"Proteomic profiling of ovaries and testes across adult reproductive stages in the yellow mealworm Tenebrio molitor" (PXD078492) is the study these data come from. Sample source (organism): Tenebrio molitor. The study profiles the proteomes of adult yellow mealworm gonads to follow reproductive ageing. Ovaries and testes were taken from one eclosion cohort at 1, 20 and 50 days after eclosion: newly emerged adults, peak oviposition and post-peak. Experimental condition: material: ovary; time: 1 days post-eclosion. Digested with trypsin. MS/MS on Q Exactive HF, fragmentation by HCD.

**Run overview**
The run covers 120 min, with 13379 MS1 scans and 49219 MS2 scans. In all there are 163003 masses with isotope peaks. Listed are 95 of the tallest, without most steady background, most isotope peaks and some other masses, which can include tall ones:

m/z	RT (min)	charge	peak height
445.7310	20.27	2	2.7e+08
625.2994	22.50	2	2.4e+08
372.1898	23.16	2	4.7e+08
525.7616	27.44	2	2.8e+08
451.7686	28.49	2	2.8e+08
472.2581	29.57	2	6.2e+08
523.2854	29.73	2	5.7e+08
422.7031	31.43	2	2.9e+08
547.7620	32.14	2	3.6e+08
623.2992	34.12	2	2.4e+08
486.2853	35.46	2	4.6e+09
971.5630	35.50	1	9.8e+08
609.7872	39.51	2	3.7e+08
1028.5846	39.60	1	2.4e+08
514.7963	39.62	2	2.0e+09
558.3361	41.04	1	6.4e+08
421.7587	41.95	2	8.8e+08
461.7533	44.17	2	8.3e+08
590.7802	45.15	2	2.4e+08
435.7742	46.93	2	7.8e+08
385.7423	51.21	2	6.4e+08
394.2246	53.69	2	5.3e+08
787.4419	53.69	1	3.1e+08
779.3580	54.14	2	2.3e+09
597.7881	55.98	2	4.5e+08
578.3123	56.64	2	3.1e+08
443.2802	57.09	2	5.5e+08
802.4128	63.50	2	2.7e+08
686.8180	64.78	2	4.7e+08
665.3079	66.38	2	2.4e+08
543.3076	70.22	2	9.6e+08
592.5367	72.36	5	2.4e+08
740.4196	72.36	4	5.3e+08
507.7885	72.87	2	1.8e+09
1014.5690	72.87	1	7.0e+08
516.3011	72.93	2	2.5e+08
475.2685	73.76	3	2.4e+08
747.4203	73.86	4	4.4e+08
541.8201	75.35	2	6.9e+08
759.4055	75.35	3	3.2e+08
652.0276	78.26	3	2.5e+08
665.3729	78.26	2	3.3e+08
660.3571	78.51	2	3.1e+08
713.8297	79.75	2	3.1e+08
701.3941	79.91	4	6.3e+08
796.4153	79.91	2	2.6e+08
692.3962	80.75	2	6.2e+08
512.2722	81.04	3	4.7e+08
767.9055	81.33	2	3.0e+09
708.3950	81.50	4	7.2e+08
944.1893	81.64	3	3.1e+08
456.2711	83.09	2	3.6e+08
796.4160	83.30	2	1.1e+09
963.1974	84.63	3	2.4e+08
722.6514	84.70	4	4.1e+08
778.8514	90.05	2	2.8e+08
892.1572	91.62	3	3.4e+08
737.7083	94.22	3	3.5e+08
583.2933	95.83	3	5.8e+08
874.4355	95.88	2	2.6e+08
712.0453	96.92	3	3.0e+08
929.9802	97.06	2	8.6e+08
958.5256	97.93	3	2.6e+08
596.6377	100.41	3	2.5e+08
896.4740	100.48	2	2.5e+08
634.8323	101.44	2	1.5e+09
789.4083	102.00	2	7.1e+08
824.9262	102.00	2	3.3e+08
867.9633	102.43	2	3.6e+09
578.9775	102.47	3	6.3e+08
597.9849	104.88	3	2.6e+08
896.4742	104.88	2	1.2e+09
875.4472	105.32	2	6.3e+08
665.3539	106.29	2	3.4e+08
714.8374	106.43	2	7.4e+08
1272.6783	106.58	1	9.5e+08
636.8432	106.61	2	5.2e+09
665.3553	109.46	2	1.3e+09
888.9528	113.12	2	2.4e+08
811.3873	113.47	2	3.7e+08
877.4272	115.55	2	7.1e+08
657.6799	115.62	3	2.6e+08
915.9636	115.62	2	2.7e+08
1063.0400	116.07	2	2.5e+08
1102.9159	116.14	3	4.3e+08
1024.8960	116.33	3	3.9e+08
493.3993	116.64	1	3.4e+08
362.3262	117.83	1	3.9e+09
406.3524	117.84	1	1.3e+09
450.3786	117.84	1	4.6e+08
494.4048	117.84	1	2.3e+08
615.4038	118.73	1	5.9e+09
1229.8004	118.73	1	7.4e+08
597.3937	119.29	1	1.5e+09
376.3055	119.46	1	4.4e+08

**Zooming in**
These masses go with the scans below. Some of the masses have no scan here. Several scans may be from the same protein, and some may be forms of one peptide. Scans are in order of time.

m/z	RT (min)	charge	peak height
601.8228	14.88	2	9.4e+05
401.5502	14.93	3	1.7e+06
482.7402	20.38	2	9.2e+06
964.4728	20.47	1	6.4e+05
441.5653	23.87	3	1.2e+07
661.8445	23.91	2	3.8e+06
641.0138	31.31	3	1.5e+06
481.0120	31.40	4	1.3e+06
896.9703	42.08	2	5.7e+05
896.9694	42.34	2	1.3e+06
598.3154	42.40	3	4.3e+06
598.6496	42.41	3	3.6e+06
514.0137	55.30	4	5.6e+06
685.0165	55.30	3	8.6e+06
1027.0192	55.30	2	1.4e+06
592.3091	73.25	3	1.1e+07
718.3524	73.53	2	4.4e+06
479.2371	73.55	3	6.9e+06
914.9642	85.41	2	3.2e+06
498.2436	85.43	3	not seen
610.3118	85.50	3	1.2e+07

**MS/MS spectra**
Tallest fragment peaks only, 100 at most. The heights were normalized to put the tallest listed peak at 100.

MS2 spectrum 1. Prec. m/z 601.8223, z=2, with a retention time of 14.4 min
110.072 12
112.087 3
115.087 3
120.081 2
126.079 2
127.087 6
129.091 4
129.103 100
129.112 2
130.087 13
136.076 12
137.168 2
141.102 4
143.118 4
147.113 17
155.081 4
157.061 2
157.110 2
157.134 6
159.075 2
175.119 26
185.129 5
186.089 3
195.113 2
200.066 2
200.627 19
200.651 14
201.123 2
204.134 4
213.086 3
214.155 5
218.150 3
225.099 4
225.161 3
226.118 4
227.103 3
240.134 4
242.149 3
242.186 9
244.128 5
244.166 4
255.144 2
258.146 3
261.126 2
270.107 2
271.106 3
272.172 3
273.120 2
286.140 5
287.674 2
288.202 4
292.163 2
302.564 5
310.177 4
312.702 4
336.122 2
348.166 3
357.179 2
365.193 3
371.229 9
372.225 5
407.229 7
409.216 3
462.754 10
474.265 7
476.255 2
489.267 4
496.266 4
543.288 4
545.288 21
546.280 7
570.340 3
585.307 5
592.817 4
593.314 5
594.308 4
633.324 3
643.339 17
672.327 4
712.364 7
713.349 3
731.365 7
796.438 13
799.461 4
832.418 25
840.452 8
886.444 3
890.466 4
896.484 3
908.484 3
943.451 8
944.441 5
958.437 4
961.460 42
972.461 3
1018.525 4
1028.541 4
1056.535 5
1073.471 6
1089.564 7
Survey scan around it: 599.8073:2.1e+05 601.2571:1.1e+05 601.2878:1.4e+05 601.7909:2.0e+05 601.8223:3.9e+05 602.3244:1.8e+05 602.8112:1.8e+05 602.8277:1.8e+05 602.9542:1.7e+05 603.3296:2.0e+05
Interpreted peaks: 175.119: y1 +R; 474.265: y4 +AID; 731.365: y6 +QE; 832.418: y7 +T; 961.460: y8 +E; 1089.564: y9 +K; 545.288: y9²⁺; 242.186: b2 +LK; 371.229: b3 +E; 365.193: b6²⁺ +TQE; 157.110: y1-H2O; 273.120: y2-NH3; 585.307: y5-H2O; 357.179: y6-H2O²⁺; 943.451: y8-H2O; 944.441: y8-NH3; 225.161: b2-NH3; 292.163: b5-NH3²⁺; 896.484: b8-NH3; 592.817: p-H2O²⁺; 593.314: p-NH3²⁺; 112.087: immonium R-NH3; 129.112: immonium R
Best hit: LKETQEAIDR (confidence 0.90)

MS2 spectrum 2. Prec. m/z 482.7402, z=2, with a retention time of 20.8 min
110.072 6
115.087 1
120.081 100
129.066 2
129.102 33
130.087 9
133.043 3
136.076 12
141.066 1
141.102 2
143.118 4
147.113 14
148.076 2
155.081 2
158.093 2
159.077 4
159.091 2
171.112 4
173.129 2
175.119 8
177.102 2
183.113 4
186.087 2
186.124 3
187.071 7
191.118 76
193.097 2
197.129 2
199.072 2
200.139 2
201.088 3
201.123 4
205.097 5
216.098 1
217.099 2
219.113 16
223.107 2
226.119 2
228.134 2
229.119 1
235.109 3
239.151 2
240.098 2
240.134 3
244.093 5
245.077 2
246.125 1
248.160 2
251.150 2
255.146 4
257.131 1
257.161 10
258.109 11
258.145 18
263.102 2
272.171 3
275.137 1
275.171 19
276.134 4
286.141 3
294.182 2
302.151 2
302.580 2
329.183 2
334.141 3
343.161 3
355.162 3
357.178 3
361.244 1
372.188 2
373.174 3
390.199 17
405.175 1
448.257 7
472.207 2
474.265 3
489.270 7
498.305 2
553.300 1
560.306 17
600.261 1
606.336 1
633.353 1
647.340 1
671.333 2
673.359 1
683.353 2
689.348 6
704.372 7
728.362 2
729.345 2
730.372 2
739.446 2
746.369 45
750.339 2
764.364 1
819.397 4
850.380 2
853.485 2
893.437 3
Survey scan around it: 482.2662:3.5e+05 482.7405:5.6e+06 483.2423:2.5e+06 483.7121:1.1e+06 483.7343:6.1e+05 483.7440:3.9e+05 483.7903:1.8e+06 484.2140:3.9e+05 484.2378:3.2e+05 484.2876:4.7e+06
Interpreted peaks: 147.113: y1 +K; 275.171: y2 +Q; 390.199: y3 +D; 489.270: y4 +V; 560.306: y5 +A; 689.348: y6 +E; 746.369: y7 +G; 893.437: y8 +F; 219.113: b2 +AF; 276.134: b3 +G; 405.175: b4 +E; 129.102: y1-H2O; 130.087: y1-NH3; 257.161: y2-H2O; 258.145: y2-NH3; 372.188: y3-H2O; 373.174: y3-NH3; 671.333: y6-H2O; 728.362: y7-H2O; 729.345: y7-NH3; 191.118: a2; 143.118: internal AV-CO; 159.077: internal GE-CO; 171.112: internal AV; 177.102: internal FG-CO; 187.071: internal GE; 201.088: internal EA; 205.097: internal FG; 216.098: internal DQ-CO; 240.098: internal GEA-H2O; 244.093: internal DQ; 258.109: internal GEA; 286.141: internal AVD; 334.141: internal FGE; 343.161: internal VDQ; 357.178: internal GEAV; 120.081: immonium F
Best hit: AFGEAVDQK (confidence 0.99)

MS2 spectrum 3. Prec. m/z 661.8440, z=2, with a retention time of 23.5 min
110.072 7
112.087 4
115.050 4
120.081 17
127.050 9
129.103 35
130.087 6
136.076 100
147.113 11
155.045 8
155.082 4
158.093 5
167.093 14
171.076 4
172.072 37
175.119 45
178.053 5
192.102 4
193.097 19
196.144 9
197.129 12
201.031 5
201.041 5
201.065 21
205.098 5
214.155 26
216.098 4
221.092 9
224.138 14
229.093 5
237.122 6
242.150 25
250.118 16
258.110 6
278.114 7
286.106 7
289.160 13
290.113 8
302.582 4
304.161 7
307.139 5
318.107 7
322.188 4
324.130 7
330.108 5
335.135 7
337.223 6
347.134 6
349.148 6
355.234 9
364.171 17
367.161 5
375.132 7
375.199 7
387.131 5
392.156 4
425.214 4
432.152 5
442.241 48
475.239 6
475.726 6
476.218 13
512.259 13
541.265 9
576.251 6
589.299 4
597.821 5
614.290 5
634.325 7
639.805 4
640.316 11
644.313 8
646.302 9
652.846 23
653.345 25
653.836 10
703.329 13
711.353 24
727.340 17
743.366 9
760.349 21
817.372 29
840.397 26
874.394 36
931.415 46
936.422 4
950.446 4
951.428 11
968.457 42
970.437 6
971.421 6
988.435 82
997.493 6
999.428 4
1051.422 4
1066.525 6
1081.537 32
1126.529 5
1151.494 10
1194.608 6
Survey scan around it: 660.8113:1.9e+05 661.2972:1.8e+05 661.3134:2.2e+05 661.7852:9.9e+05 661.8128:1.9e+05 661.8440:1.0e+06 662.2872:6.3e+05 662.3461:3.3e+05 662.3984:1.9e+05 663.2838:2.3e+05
Interpreted peaks: 175.119: y1 +R; 304.161: y2 +E; 375.199: y3 +A; 512.259: y4 +H; 640.316: y5 +Q; 711.353: y6 +A; 840.397: y7 +E; 968.457: y8 +Q; 1081.537: y9 +I; 597.821: y10²⁺ +L; 242.150: b2 +QL; 355.234: b3 +I; 158.093: y1-NH3; 950.446: y8-H2O; 951.428: y8-NH3; 475.726: y8-H2O²⁺; 476.218: y8-NH3²⁺; 589.299: y10-NH3²⁺; 224.138: b2-H2O; 337.223: b3-H2O; 214.155: a2; 652.846: p-H2O²⁺; 110.072: immonium H; 112.087: immonium R-NH3; 653.345: p-H2O²⁺ iso1
Best hit: QLIQEAQHAER (confidence 0.99)

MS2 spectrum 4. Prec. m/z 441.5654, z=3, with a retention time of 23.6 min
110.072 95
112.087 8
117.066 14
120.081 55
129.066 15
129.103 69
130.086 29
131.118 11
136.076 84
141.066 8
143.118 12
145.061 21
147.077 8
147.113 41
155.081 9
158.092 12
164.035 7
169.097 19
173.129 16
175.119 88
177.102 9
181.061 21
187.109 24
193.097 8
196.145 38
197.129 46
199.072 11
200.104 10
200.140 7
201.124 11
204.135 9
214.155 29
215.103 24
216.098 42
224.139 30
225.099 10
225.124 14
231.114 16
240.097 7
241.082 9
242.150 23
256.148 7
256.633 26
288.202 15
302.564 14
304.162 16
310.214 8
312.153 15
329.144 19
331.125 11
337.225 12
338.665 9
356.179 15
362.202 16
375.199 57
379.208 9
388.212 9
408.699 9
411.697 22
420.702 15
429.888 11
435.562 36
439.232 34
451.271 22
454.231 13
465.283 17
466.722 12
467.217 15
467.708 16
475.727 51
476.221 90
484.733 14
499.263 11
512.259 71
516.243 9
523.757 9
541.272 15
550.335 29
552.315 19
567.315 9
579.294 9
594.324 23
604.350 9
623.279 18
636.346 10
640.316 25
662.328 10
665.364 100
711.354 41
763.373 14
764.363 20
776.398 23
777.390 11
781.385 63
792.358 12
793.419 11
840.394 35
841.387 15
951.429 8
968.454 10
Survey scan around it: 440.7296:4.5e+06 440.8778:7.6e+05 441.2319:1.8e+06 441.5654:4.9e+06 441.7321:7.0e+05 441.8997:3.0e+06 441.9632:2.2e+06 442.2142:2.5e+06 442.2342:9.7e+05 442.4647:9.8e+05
The same neutral mass as scan 3, at another charge and at about the same time. The peaks in common include scan 3's y1, y2, y3, y4, y5, y6, y7 and y8.
Interpreted peaks: 175.119: y1 +R; 304.162: y2 +E; 375.199: y3 +A; 512.259: y4 +H; 256.633: y4²⁺; 640.316: y5 +Q; 711.354: y6 +A; 356.179: y6²⁺; 840.394: y7 +E; 420.702: y7²⁺; 968.454: y8 +Q; 484.733: y8²⁺; 541.272: y9²⁺ +I; 242.150: b2 +QL; 158.092: y1-NH3; 411.697: y7-H2O²⁺; 951.429: y8-NH3; 475.727: y8-H2O²⁺; 476.221: y8-NH3²⁺; 224.139: b2-H2O; 225.124: b2-NH3; 337.225: b3-H2O; 465.283: b4-H2O; 594.324: b5-H2O; 665.364: b6-H2O; 793.419: b7-H2O; 214.155: a2; 435.562: p-H2O³⁺; 200.104: internal AQ; 329.144: internal QEA; 110.072: immonium H; 112.087: immonium R-NH3
Best hit: QLIQEAQHAER (confidence 0.99)
Another precursor seems to contribute: GSSGAIHSTGFTYHSQK (4+), giving 145.061: b2; 147.113: y1; 362.202: y3; 499.263: y4; 662.328: y5; 763.373: y6

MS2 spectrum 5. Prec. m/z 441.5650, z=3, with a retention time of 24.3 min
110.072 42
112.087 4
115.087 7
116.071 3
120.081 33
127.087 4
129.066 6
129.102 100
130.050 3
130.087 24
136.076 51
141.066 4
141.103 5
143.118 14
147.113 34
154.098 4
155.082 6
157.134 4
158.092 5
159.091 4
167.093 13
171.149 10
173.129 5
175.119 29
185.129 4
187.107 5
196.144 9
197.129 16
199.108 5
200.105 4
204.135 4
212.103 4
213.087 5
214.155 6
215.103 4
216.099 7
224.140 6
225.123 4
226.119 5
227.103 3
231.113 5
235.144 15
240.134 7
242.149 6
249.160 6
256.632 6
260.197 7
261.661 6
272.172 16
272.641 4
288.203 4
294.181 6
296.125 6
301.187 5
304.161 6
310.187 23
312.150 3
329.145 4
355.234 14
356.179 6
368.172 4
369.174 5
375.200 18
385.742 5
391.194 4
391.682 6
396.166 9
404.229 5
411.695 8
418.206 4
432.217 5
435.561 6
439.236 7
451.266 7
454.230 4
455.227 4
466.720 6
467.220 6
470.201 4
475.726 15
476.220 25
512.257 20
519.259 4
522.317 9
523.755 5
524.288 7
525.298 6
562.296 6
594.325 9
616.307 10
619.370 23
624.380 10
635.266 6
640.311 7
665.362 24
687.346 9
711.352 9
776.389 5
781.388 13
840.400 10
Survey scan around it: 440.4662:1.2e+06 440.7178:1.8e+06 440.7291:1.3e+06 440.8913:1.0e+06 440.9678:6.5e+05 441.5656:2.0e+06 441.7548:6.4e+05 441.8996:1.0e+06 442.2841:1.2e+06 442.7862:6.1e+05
The same neutral mass as scan 3, at another charge. The peaks in common include that scan's b3, y1, y2, y3, y4, y5, y6 and y7.
Interpreted peaks: 175.119: y1 +R; 304.161: y2 +E; 375.200: y3 +A; 512.257: y4 +H; 256.632: y4²⁺; 640.311: y5 +Q; 711.352: y6 +A; 356.179: y6²⁺; 840.400: y7 +E; 242.149: b2 +QL; 355.234: b3 +I; 158.092: y1-NH3; 312.150: y5-NH3²⁺; 411.695: y7-H2O²⁺; 475.726: y8-H2O²⁺; 476.220: y8-NH3²⁺; 224.140: b2-H2O; 225.123: b2-NH3; 594.325: b5-H2O; 665.362: b6-H2O; 214.155: a2; 435.561: p-H2O³⁺; 329.145: internal QEA; 110.072: immonium H; 112.087: immonium R-NH3
Best hit: QLIQEAQHAER (confidence 0.99)

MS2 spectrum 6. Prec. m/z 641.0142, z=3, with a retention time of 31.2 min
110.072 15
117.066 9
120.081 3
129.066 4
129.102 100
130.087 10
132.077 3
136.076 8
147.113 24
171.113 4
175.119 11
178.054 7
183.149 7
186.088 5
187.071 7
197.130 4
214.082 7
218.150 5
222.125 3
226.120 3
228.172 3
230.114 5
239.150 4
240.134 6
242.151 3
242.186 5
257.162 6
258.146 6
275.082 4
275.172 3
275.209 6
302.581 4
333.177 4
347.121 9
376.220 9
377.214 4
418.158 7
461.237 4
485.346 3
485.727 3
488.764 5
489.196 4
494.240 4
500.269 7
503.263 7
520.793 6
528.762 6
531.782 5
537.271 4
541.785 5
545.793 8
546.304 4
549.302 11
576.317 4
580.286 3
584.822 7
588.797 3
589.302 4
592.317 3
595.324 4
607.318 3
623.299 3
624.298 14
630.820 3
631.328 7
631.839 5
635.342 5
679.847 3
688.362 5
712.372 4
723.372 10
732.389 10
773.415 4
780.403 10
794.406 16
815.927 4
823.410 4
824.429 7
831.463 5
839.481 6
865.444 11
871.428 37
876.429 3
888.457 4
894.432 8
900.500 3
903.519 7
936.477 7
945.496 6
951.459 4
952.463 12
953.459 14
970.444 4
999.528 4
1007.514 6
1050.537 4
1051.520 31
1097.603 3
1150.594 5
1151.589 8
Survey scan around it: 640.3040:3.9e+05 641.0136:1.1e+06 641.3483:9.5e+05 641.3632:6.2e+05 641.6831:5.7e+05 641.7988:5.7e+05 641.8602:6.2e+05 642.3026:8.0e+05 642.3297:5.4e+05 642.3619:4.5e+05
Interpreted peaks: 147.113: y1 +K; 275.172: y2 +Q; 376.220: y3 +T; 732.389: y7; 831.463: y8 +V; 945.496: y9 +N; 541.785: y10²⁺ +H; 712.372: y14²⁺; 257.162: b2 +KQ; 839.481: b8; 488.764: b9²⁺ +H; 545.793: b10²⁺ +N; 595.324: b11²⁺ +V; 688.362: b13²⁺ +GE; 773.415: b15²⁺ +AV; 129.102: y1-H2O; 130.087: y1-NH3; 258.146: y2-NH3; 824.429: y16-NH3²⁺; 888.457: y17-NH3²⁺; 239.150: b2-H2O; 240.134: b2-NH3; 723.372: b7-NH3; 537.271: b10-NH3²⁺; 679.847: b13-NH3²⁺; 635.342: p-NH3³⁺; 110.072: immonium H
Best hit: KQQLGQGVHNVGEAVTQK (confidence 0.99)

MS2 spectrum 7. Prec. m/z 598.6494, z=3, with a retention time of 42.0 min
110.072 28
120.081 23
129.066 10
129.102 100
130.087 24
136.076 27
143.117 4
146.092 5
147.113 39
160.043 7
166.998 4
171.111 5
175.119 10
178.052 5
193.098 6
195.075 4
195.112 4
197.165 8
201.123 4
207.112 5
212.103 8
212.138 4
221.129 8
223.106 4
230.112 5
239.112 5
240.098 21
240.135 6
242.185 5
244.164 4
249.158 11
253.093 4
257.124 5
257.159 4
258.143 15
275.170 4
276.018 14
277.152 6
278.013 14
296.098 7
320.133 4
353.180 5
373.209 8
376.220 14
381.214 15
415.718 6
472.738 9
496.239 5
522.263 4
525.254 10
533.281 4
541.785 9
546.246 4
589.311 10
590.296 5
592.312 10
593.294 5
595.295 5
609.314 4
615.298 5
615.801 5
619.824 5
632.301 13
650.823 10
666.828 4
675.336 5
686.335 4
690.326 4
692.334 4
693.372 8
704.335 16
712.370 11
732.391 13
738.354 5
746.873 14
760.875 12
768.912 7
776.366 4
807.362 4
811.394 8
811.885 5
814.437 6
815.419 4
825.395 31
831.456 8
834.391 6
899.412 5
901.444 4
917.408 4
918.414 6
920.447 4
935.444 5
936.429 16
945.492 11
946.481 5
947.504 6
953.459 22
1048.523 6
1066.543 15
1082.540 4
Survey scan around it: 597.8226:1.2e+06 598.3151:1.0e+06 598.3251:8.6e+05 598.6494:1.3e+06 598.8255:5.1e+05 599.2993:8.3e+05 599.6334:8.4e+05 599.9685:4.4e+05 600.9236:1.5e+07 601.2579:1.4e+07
Interpreted peaks: 147.113: y1 +K; 275.170: y2 +Q; 376.220: y3 +T; 732.391: y7; 831.456: y8 +V; 945.492: y9 +N; 1082.540: y10 +H; 541.785: y10²⁺; 619.824: y12²⁺ +GV; 712.370: y14²⁺ +GQ; 768.912: y15²⁺ +L; 257.124: b2 +QQ; 129.102: y1-H2O; 130.087: y1-NH3; 257.159: y2-H2O; 258.143: y2-NH3; 814.437: y8-NH3; 675.336: y13-NH3²⁺; 239.112: b2-H2O; 240.098: b2-NH3; 353.180: b3-NH3; 595.295: b6-NH3; 693.372: b7-H2O; 415.718: b8-H2O²⁺; 472.738: b9-H2O²⁺; 522.263: b10-H2O²⁺; 615.298: b12-H2O²⁺; 615.801: b12-NH3²⁺; 650.823: b13-H2O²⁺; 592.312: p-H2O³⁺; 110.072: immonium H
Best hit: QQLGQGVHNVGEAVTQK isolated at M+1 (confidence 0.99)

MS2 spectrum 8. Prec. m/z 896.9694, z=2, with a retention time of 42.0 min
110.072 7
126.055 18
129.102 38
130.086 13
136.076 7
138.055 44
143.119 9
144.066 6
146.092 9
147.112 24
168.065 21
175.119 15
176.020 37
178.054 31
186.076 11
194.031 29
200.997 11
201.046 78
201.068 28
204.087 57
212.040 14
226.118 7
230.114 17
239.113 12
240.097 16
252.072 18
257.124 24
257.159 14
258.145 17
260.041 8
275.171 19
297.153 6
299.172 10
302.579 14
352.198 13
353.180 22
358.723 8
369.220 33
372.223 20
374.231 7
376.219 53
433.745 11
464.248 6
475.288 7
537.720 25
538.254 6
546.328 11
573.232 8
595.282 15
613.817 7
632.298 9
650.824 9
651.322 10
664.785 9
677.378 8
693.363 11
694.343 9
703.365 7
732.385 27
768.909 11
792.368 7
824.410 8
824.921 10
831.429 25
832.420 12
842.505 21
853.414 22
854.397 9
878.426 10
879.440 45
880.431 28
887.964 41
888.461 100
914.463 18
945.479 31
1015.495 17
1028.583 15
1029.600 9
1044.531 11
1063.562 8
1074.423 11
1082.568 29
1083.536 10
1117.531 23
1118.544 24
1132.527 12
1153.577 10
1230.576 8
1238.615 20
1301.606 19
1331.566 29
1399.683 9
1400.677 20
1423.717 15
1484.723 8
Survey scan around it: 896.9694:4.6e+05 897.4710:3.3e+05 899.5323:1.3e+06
Relative to scan 6, this peptide measures about 128.10 Da lighter. Recurring here: scan 6's y1, y2, y3 and y7.
Interpreted peaks: 147.112: y1 +K; 275.171: y2 +Q; 376.219: y3 +T; 475.288: y4 +V; 546.328: y5 +A; 732.385: y7 +GE; 1082.568: y10 +HNV; 1423.717: y14; 768.909: y15²⁺ +L; 257.124: b2 +QQ; 129.102: y1-H2O; 130.086: y1-NH3; 257.159: y2-H2O; 258.145: y2-NH3; 464.248: y9-H2O²⁺; 703.365: y14-H2O²⁺; 239.113: b2-H2O; 240.097: b2-NH3; 352.198: b3-H2O; 353.180: b3-NH3; 538.254: b5-NH3; 595.282: b6-NH3; 693.363: b7-H2O; 694.343: b7-NH3; 1044.531: b10-NH3; 1230.576: b12-NH3; 1301.606: b13-NH3; 650.824: b13-H2O²⁺; 651.322: b13-NH3²⁺; 1400.677: b14-NH3; 887.964: p-H2O²⁺; 888.461: p-NH3²⁺; 299.172: internal QLG; 110.072: immonium H
Best hit: QQLGQGVHNVGEAVTQK (confidence 0.99)

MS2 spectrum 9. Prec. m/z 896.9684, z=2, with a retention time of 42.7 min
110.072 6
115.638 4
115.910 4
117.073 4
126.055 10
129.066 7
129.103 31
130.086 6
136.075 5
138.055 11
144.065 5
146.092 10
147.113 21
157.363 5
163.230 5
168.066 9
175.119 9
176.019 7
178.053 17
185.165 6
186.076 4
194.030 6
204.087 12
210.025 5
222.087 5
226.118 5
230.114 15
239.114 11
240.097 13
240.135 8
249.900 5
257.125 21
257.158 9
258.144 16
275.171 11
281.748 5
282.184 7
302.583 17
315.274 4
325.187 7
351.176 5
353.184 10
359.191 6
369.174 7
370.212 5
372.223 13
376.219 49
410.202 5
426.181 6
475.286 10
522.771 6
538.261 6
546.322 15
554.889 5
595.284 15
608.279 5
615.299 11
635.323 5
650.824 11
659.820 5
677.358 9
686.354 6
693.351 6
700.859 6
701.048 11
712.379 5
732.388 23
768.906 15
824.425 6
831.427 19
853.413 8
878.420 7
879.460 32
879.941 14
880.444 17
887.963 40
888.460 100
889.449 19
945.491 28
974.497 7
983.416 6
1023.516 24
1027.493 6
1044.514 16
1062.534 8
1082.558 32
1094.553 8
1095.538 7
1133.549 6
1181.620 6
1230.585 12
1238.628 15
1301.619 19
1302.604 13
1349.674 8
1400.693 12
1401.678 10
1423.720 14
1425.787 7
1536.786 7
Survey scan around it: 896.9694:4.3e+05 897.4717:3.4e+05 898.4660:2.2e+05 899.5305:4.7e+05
Same precursor as scan 8. Recurring here: that scan's y2, y3, y4, y5, y7, y10, y14 and y15²⁺.
Interpreted peaks: 147.113: y1 +K; 275.171: y2 +Q; 376.219: y3 +T; 475.286: y4 +V; 546.322: y5 +A; 732.388: y7 +GE; 945.491: y9 +NV; 1082.558: y10 +H; 1181.620: y11 +V; 1238.628: y12 +G; 1423.720: y14 +GQ; 712.379: y14²⁺; 1536.786: y15 +L; 768.906: y15²⁺; 257.125: b2 +QQ; 370.212: b3 +L; 659.820: b13²⁺; 129.103: y1-H2O; 130.086: y1-NH3; 257.158: y2-H2O; 258.144: y2-NH3; 359.191: y3-NH3; 1349.674: y13-NH3; 824.425: y16-NH3²⁺; 239.114: b2-H2O; 240.097: b2-NH3; 353.184: b3-NH3; 410.202: b4-NH3; 538.261: b5-NH3; 595.284: b6-NH3; 831.427: b8-NH3; 1044.514: b10-NH3; 522.771: b10-NH3²⁺; 1230.585: b12-NH3; 615.299: b12-H2O²⁺; 1301.619: b13-NH3; 650.824: b13-H2O²⁺; 1400.693: b14-NH3; 700.859: b14-NH3²⁺; 887.963: p-H2O²⁺; 888.460: p-NH3²⁺; 230.114: internal TQ; 351.176: internal VHN; 110.072: immonium H
Best hit: QQLGQGVHNVGEAVTQK (confidence 0.99)

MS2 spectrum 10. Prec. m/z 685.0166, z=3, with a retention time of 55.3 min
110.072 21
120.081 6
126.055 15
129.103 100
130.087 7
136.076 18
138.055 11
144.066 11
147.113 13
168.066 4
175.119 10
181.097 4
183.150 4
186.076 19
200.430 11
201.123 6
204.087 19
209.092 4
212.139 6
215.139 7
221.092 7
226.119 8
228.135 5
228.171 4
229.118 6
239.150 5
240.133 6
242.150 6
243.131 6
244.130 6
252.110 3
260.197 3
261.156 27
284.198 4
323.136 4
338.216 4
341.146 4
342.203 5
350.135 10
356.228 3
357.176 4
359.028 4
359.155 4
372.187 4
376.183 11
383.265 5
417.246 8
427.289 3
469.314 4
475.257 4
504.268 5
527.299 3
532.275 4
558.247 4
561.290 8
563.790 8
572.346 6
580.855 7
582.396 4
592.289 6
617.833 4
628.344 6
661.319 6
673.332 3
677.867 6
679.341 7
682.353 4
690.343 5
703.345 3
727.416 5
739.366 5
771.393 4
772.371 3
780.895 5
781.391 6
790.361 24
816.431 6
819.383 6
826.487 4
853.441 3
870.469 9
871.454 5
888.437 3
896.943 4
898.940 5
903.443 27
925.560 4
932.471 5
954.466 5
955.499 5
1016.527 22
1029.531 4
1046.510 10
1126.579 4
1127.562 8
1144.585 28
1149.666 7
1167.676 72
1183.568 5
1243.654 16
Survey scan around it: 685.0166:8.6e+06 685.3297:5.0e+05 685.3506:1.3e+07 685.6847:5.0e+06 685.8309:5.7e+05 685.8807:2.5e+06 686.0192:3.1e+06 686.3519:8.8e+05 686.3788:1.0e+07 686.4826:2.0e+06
Interpreted peaks: 147.113: y1 +K; 261.156: y2 +N; 376.183: y3 +D; 475.257: y4 +V; 690.343: y6 +NT; 819.383: y7 +E; 932.471: y8 +L; 1046.510: y9 +N; 1183.568: y10 +H; 592.289: y10²⁺; 898.940: y16²⁺; 372.187: b3 +KQD; 771.393: b7; 870.469: b8 +V; 504.268: b9²⁺ +H; 561.290: b10²⁺ +N; 617.833: b11²⁺ +L; 682.353: b12²⁺ +E; 739.366: b13²⁺ +N; 896.943: b16²⁺ +TVD; 129.103: y1-H2O; 130.087: y1-NH3; 244.130: y2-NH3; 359.155: y3-NH3; 954.466: y17-NH3²⁺; 239.150: b2-H2O; 240.133: b2-NH3; 120.081: b2-H2O²⁺; 853.441: b8-NH3; 780.895: b14-H2O²⁺; 781.391: b14-NH3²⁺; 888.437: b16-NH3²⁺; 679.341: p-NH3³⁺; 357.176: internal QDL; 110.072: immonium H
Best hit: KQDLQTGVHNLENTVDNK (confidence 0.99)

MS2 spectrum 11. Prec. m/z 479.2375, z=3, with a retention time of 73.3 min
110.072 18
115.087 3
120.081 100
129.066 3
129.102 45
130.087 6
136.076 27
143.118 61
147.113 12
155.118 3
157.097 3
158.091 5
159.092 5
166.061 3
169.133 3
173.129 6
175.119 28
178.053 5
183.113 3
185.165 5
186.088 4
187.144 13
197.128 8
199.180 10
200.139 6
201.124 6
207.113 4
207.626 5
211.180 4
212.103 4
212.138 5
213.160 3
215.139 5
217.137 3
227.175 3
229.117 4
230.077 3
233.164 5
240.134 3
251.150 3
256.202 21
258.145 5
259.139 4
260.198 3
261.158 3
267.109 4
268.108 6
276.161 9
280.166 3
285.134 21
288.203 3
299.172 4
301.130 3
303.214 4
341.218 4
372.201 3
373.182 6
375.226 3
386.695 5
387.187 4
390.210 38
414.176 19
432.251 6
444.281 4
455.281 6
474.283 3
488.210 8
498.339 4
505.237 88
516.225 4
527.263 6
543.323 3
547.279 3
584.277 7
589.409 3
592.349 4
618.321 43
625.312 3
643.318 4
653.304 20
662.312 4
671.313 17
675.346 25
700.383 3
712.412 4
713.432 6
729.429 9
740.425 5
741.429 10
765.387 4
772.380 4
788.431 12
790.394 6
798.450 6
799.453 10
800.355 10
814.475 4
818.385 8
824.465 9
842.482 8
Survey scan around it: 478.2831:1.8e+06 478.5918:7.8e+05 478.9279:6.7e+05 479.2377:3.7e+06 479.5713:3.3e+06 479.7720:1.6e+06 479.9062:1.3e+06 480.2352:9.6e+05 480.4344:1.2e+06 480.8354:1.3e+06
Interpreted peaks: 175.119: y1 +R; 390.210: y3 +NT; 505.237: y4 +D; 618.321: y5 +L; 765.387: y6 +F; 285.134: b2 +FH; 414.176: b3 +E; 527.263: b4 +L; 584.277: b5 +G; 671.313: b6 +S; 818.385: b7 +F; 158.091: y1-NH3; 259.139: y2-NH3; 372.201: y3-H2O; 373.182: y3-NH3; 488.210: y4-NH3; 653.304: b6-H2O; 643.318: a6; 201.124: internal LD-CO; 229.117: internal LD; 230.077: internal DN; 233.164: internal FL-CO; 240.134: internal LGS-H2O; 258.145: internal LGS; 261.158: internal FL; 267.109: internal HE; 387.187: internal ELGS; 110.072: immonium H; 120.081: immonium F
Best hit: FHELGSFLDNTR (confidence 0.99)

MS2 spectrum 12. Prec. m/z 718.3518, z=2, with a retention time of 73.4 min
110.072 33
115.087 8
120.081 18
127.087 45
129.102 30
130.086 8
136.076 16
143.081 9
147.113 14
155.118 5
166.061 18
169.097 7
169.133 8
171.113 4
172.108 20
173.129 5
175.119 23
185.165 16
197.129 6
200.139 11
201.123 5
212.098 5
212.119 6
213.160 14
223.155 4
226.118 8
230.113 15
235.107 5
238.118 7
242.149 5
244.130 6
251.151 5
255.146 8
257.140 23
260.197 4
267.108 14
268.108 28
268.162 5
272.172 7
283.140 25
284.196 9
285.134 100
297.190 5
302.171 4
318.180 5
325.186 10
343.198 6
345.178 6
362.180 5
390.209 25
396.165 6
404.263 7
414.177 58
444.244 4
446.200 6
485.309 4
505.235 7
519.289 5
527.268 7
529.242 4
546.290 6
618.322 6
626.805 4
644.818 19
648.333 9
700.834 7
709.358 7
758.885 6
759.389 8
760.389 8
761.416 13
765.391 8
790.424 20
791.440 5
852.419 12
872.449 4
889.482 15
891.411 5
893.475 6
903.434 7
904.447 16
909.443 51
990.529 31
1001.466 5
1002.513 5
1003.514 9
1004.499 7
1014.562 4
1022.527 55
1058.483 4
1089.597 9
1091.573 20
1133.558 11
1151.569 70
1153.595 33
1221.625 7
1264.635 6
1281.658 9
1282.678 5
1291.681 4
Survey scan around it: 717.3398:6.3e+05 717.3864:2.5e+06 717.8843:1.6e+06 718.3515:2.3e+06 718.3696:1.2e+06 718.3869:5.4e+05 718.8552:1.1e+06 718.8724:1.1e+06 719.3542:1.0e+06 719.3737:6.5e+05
The same neutral mass as scan 11, in a different charge state and at about the same time. Recurring here: scan 11's b2, b3, y1, y3, y4, y5 and y6.
Interpreted peaks: 175.119: y1 +R; 390.209: y3 +NT; 505.235: y4 +D; 618.322: y5 +L; 765.391: y6 +F; 852.419: y7 +S; 909.443: y8 +G; 1022.527: y9 +L; 1151.569: y10 +E; 644.818: y11²⁺ +H; 285.134: b2 +FH; 414.177: b3 +E; 1133.558: y10-H2O; 396.165: b3-H2O; 257.140: a2; 171.113: internal LG; 235.107: internal SF; 267.108: internal HE; 110.072: immonium H; 120.081: immonium F
Best hit: FHELGSFLDNTR (confidence 0.99)

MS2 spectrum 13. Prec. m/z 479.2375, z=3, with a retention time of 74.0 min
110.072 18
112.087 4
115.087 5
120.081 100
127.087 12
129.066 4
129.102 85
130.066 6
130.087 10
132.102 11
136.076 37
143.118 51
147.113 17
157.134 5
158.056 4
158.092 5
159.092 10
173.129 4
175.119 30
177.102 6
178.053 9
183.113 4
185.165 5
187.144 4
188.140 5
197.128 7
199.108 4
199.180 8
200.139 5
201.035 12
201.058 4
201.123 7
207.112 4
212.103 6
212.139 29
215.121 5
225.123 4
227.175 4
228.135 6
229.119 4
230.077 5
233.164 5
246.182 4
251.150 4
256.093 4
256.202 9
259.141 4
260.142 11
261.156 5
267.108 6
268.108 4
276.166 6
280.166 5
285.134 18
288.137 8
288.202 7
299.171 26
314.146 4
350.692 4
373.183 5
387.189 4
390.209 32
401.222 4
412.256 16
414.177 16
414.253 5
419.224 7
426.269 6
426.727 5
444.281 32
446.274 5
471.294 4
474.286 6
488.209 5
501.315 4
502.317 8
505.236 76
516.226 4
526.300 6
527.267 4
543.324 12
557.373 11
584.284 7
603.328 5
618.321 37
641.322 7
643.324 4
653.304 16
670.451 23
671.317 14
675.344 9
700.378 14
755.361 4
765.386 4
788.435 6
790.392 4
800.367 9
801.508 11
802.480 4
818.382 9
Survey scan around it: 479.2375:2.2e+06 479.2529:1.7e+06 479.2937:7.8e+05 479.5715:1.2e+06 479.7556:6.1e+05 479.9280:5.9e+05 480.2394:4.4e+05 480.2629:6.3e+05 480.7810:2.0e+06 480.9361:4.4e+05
The same precursor as scan 11. Shared peaks include scan 11's b5, b6, b7, y1, y3, y4, y5 and y6.
Interpreted peaks: 175.119: y1 +R; 276.166: y2 +T; 390.209: y3 +N; 505.236: y4 +D; 618.321: y5 +L; 765.386: y6 +F; 285.134: b2 +FH; 414.177: b3 +E; 584.284: b5 +LG; 671.317: b6 +S; 818.382: b7 +F; 158.092: y1-NH3; 259.141: y2-NH3; 373.183: y3-NH3; 488.209: y4-NH3; 653.304: b6-H2O; 800.367: b7-H2O; 643.324: a6; 790.392: a7; 387.189: internal ELGS; 110.072: immonium H; 112.087: immonium R-NH3; 120.081: immonium F
Best hit: FHELGSFLDNTR (confidence 0.99)

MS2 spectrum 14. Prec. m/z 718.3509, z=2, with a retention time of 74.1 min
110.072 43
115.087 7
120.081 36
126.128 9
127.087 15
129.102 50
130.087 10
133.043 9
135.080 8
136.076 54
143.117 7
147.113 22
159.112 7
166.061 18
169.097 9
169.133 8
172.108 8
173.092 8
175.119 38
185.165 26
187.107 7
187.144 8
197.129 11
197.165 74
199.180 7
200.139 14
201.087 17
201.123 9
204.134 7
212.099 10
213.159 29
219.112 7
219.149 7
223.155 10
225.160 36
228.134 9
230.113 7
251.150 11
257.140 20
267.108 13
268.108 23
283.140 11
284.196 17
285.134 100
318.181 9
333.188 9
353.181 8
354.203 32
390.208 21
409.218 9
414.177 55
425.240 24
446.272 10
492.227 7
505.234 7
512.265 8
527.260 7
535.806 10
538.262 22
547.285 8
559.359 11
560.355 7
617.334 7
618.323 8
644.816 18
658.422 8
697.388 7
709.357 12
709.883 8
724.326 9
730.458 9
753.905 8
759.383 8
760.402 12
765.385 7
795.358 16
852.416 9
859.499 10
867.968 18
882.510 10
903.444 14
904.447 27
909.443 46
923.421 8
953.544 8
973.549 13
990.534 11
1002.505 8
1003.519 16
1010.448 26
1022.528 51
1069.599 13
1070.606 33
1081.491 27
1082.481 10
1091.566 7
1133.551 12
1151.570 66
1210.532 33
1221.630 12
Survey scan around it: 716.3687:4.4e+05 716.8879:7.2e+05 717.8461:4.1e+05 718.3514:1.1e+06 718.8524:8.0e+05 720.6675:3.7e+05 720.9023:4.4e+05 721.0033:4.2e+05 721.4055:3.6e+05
The same precursor as scan 12. Shared peaks include that scan's y4, y5, y6, y7, y8, y9, y10 and y11²⁺.
Interpreted peaks: 175.119: y1 +R; 390.208: y3 +NT; 505.234: y4 +D; 618.323: y5 +L; 765.385: y6 +F; 852.416: y7 +S; 909.443: y8 +G; 1022.528: y9 +L; 1151.570: y10 +E; 644.816: y11²⁺ +H; 285.134: b2 +FH; 414.177: b3 +E; 527.260: b4 +L; 1133.551: y10-H2O; 257.140: a2; 110.072: immonium H; 120.081: immonium F
Best hit: FHELGSFLDNTR (confidence 0.99)

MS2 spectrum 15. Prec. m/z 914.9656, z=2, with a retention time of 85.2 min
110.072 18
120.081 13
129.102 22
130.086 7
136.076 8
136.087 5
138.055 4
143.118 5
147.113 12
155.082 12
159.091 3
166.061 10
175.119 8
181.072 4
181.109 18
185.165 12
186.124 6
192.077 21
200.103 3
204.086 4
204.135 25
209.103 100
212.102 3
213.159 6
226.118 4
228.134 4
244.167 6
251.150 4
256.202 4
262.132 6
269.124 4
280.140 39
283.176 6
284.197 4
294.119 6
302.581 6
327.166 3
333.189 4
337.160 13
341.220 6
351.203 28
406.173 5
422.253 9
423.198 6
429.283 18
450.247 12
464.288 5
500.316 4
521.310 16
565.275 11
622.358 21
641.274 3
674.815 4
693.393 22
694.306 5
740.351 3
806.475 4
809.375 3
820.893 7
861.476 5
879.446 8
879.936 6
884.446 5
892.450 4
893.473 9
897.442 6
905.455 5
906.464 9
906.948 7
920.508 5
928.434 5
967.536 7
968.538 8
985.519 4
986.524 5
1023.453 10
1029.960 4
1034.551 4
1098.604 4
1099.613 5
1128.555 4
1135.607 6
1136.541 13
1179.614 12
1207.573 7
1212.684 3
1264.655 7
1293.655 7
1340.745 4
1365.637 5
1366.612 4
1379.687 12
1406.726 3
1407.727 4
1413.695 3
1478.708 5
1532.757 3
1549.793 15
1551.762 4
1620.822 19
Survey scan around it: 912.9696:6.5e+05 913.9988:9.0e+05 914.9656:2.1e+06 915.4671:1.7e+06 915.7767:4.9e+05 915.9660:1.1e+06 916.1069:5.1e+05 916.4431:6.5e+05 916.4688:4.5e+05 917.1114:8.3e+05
Interpreted peaks: 147.113: y1 +K; 204.135: y2 +G; 351.203: y3 +F; 464.288: y4 +L; 521.310: y5 +G; 622.358: y6 +T; 693.393: y7 +A; 806.475: y8 +I; 920.508: y9 +N; 1034.551: y10 +N; 1135.607: y11 +T; 1264.655: y12 +E; 1379.687: y13 +D; 1549.793: y15 +GL; 1620.822: y16 +A; 879.446: y17²⁺ +H; 209.103: b2 +AH; 280.140: b3 +A; 337.160: b4 +G; 450.247: b5 +L; 565.275: b6 +D; 694.306: b7 +E; 1023.453: b10 +TNN; 1136.541: b11 +I; 1207.573: b12 +A; 1365.637: b14 +TG; 1478.708: b15 +L; 129.102: y1-H2O; 130.086: y1-NH3; 186.124: y2-H2O; 1532.757: y15-NH3; 262.132: b3-H2O; 674.815: b14-NH3²⁺; 181.109: a2; 422.253: a5; 906.464: p-NH3²⁺; 228.134: internal NI; 110.072: immonium H; 120.081: immonium F
Best hit: AHAGLDETNNIATGLFGK (confidence 0.99)

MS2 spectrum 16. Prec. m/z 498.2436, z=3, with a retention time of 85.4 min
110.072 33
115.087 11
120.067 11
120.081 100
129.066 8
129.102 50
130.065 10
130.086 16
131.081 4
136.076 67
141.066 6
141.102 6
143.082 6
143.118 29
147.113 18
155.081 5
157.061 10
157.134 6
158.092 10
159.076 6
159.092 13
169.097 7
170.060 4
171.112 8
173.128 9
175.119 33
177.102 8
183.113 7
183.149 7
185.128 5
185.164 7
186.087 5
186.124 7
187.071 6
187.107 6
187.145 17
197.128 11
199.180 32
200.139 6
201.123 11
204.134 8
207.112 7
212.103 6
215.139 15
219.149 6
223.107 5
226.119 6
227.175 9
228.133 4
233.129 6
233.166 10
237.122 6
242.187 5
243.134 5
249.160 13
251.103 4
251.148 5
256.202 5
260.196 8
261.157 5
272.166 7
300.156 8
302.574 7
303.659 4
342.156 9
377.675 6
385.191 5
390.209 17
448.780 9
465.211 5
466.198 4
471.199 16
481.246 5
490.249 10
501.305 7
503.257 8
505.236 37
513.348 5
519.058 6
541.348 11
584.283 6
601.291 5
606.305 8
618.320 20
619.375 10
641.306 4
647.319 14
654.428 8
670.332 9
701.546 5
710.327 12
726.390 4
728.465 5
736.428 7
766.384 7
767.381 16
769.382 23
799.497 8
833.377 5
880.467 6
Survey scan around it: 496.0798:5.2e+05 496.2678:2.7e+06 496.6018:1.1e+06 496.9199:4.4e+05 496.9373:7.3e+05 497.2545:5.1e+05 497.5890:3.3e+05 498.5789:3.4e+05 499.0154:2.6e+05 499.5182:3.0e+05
Interpreted peaks: 175.119: y1 +R; 390.209: y3 +NT; 505.236: y4 +D; 618.320: y5 +L; 342.156: b2 +[Carbamidomethyl]-FH; 471.199: b3 +E; 584.283: b4 +L; 641.306: b5 +G; 158.092: y1-NH3; 601.291: y5-NH3; 503.257: y9-NH3²⁺; 710.327: b6-H2O; 177.102: a1; 300.156: internal ELG; 110.072: immonium H; 120.081: immonium F
Best hit: [Carbamidomethyl]-FHELGSFLDNTR (confidence 0.45); FH[Carbamidomethyl]ELGSFLDNTR (confidence 0.25)

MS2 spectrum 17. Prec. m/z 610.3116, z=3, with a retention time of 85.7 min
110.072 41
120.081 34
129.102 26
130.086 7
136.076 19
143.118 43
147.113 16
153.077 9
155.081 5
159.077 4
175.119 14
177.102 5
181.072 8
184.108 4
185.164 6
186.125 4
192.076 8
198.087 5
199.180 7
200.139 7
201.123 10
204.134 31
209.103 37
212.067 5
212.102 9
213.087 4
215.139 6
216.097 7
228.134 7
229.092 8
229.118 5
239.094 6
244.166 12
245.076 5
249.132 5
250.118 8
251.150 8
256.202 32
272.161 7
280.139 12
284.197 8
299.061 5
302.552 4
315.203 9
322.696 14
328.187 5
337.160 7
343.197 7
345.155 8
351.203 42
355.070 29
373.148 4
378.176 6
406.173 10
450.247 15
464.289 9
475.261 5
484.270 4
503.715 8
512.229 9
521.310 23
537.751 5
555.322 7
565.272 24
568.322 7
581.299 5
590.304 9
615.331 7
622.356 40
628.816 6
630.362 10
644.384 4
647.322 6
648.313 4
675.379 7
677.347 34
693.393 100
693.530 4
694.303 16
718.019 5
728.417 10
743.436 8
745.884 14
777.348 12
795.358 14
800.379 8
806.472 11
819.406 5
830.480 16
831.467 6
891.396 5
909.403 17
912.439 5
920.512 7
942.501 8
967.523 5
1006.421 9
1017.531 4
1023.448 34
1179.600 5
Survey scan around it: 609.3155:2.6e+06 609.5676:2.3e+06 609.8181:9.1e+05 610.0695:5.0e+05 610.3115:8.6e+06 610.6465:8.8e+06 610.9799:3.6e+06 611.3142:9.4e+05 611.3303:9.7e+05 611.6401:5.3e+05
Same neutral mass as scan 15, at another charge and at about the same time. Shared peaks include that scan's y2, y3, y4, y5, y6, y7, y8 and y9.
Interpreted peaks: 147.113: y1 +K; 204.134: y2 +G; 351.203: y3 +F; 464.289: y4 +L; 521.310: y5 +G; 622.356: y6 +T; 693.393: y7 +A; 806.472: y8 +I; 920.512: y9 +N; 209.103: b2 +AH; 280.139: b3 +A; 337.160: b4 +G; 450.247: b5 +L; 565.272: b6 +D; 795.358: b8 +ET; 909.403: b9 +N; 1023.448: b10 +N; 512.229: b10²⁺; 129.102: y1-H2O; 130.086: y1-NH3; 186.125: y2-H2O; 675.379: y7-H2O; 1017.531: y10-NH3; 777.348: b8-H2O; 891.396: b9-H2O; 1006.421: b10-NH3; 503.715: b10-NH3²⁺; 159.077: internal TG; 198.087: internal TN-H2O; 200.139: internal NI-CO; 201.123: internal LD-CO; 216.097: internal TN; 228.134: internal NI; 229.092: internal NN; 229.118: internal LD; 245.076: internal DE; 272.161: internal TGL; 343.197: internal IATG; 110.072: immonium H; 120.081: immonium F
Best hit: AHAGLDETNNIATGLFGK (confidence 0.99)

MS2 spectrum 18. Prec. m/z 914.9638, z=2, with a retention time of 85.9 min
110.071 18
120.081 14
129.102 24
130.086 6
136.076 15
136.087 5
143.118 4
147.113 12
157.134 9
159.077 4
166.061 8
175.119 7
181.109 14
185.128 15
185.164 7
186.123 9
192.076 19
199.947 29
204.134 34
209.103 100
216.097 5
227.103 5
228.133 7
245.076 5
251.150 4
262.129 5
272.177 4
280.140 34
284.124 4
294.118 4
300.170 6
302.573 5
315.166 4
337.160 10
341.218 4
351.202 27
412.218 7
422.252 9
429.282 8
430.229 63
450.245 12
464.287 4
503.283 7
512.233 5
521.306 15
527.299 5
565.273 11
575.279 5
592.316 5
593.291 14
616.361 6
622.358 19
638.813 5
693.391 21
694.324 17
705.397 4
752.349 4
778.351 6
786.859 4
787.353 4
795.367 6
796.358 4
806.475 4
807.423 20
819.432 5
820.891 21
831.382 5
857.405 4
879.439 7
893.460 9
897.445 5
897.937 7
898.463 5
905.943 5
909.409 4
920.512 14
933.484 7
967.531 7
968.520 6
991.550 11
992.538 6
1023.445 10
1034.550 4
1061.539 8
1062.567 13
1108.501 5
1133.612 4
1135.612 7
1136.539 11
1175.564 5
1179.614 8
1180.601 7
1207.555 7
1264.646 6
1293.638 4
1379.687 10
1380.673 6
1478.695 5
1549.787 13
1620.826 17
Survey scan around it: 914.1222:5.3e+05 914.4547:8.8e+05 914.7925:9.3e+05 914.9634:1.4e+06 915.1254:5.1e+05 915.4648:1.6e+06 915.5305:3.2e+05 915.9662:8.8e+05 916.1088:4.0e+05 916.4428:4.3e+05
The same neutral mass as scan 17, in a different charge state and at about the same time. Recurring here: scan 17's y2, y3, y4, y5, y6, y7, y8 and y9.
Interpreted peaks: 147.113: y1 +K; 204.134: y2 +G; 351.202: y3 +F; 464.287: y4 +L; 521.306: y5 +G; 622.358: y6 +T; 693.391: y7 +A; 806.475: y8 +I; 920.512: y9 +N; 1034.550: y10 +N; 1135.612: y11 +T; 1264.646: y12 +E; 1379.687: y13 +D; 1549.787: y15 +GL; 1620.826: y16 +A; 879.439: y17²⁺ +H; 209.103: b2 +AH; 280.140: b3 +A; 337.160: b4 +G; 450.245: b5 +L; 565.273: b6 +D; 694.324: b7 +E; 795.367: b8 +T; 909.409: b9 +N; 1023.445: b10 +N; 512.233: b10²⁺; 1136.539: b11 +I; 1207.555: b12 +A; 1478.695: b15 +TGL; 129.102: y1-H2O; 130.086: y1-NH3; 186.123: y2-H2O; 262.129: b3-H2O; 181.109: a2; 422.252: a5; 905.943: p-H2O²⁺; 157.134: internal IA-CO; 159.077: internal TG; 185.128: internal IA; 216.097: internal TN; 228.133: internal NI; 245.076: internal DE; 110.071: immonium H; 120.081: immonium F
Best hit: AHAGLDETNNIATGLFGK (confidence 0.99)

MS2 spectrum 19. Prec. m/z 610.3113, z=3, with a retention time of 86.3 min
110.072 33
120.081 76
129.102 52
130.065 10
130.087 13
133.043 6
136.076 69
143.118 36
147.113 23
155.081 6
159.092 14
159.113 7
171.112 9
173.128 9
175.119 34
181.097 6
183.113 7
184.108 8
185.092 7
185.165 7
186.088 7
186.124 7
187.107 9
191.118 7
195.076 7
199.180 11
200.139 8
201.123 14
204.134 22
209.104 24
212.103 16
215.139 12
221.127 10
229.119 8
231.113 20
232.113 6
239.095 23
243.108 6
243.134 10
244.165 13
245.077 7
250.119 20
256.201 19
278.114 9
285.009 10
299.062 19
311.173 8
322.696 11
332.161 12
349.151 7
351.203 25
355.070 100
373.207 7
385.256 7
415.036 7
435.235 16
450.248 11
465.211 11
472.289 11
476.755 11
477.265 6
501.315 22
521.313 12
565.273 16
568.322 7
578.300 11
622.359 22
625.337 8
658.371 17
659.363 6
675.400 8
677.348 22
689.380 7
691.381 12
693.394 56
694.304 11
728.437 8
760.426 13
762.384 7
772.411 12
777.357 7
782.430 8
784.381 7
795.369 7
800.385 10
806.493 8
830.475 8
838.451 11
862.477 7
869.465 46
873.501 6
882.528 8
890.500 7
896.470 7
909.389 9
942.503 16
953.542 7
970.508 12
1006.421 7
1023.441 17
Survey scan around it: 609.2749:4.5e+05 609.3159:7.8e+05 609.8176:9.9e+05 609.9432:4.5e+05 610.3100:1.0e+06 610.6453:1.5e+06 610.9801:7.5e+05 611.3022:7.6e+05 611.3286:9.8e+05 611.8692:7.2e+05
Same precursor as scan 17. The peaks in common include that scan's b9, b10, y1, y2, y3, y5, y6 and y7.
Interpreted peaks: 147.113: y1 +K; 204.134: y2 +G; 351.203: y3 +F; 521.313: y5 +GL; 622.359: y6 +T; 693.394: y7 +A; 209.104: b2 +AH; 450.248: b5 +AGL; 565.273: b6 +D; 694.304: b7 +E; 795.369: b8 +T; 909.389: b9 +N; 1023.441: b10 +N; 129.102: y1-H2O; 130.087: y1-NH3; 186.124: y2-H2O; 187.107: y2-NH3; 777.357: b8-H2O; 1006.421: b10-NH3; 110.072: immonium H; 120.081: immonium F
Best hit: AHAGLDETNNIATGLFGK (confidence 0.99)
Another precursor seems to contribute: FTTPNWSPIR (2+), giving 175.119: y1; 385.256: y3; 472.289: y4; 658.371: y5; 772.411: y6; 869.465: y7; 970.508: y8

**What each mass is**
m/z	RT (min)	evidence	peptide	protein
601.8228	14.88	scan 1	LKETQEAIDR	Uncharacterized protein (A0A8J6LJR7)
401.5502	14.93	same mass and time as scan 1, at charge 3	LKETQEAIDR	Uncharacterized protein (A0A8J6LJR7)
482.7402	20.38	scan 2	AFGEAVDQK	Uncharacterized protein (A0A8J6LJR7)
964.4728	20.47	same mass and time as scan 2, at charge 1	AFGEAVDQK	Uncharacterized protein (A0A8J6LJR7)
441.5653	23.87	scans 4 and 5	QLIQEAQHAER	Uncharacterized protein (A0A8J6LJR7)
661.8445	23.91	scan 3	QLIQEAQHAER	Uncharacterized protein (A0A8J6LJR7)
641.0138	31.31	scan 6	KQQLGQGVHNVGEAVTQK	Uncharacterized protein (A0A8J6LJR7)
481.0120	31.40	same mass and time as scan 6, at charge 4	KQQLGQGVHNVGEAVTQK	Uncharacterized protein (A0A8J6LJR7)
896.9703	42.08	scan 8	QQLGQGVHNVGEAVTQK	Uncharacterized protein (A0A8J6LJR7)
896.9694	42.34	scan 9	QQLGQGVHNVGEAVTQK	Uncharacterized protein (A0A8J6LJR7)
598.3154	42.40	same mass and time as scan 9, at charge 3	QQLGQGVHNVGEAVTQK	Uncharacterized protein (A0A8J6LJR7)
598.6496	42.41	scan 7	QQLGQGVHNVGEAVTQK isolated at M+1	Uncharacterized protein (A0A8J6LJR7)
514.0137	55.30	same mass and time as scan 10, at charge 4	KQDLQTGVHNLENTVDNK	Uncharacterized protein (A0A8J6LJR7)
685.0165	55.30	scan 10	KQDLQTGVHNLENTVDNK	Uncharacterized protein (A0A8J6LJR7)
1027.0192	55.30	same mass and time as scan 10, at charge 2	KQDLQTGVHNLENTVDNK	Uncharacterized protein (A0A8J6LJR7)
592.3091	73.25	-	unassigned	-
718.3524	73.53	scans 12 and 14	FHELGSFLDNTR	Uncharacterized protein (A0A8J6LJR7)
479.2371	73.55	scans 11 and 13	FHELGSFLDNTR	Uncharacterized protein (A0A8J6LJR7)
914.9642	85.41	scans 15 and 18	AHAGLDETNNIATGLFGK	Uncharacterized protein (A0A8J6LJR7)
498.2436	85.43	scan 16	[Carbamidomethyl]-FHELGSFLDNTR (only a guess)	Uncharacterized protein (A0A8J6LJR7), if the peptide is right
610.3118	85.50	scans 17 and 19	AHAGLDETNNIATGLFGK	Uncharacterized protein (A0A8J6LJR7)

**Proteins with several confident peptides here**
- Scans 1, 2, 3, 4, 5, 6, 7, 8, 9, 10, 11, 12, 13, 14, 15, 17, 18 and 19: 8 peptides of Uncharacterized protein (GEV33_006530, A0A8J6LJR7). These scans cover residues 19-28, 72-82, 112-120, 132-149, 161-178, 190-201 and 215-232 of its 235 residues. Scan 16 may belong here too.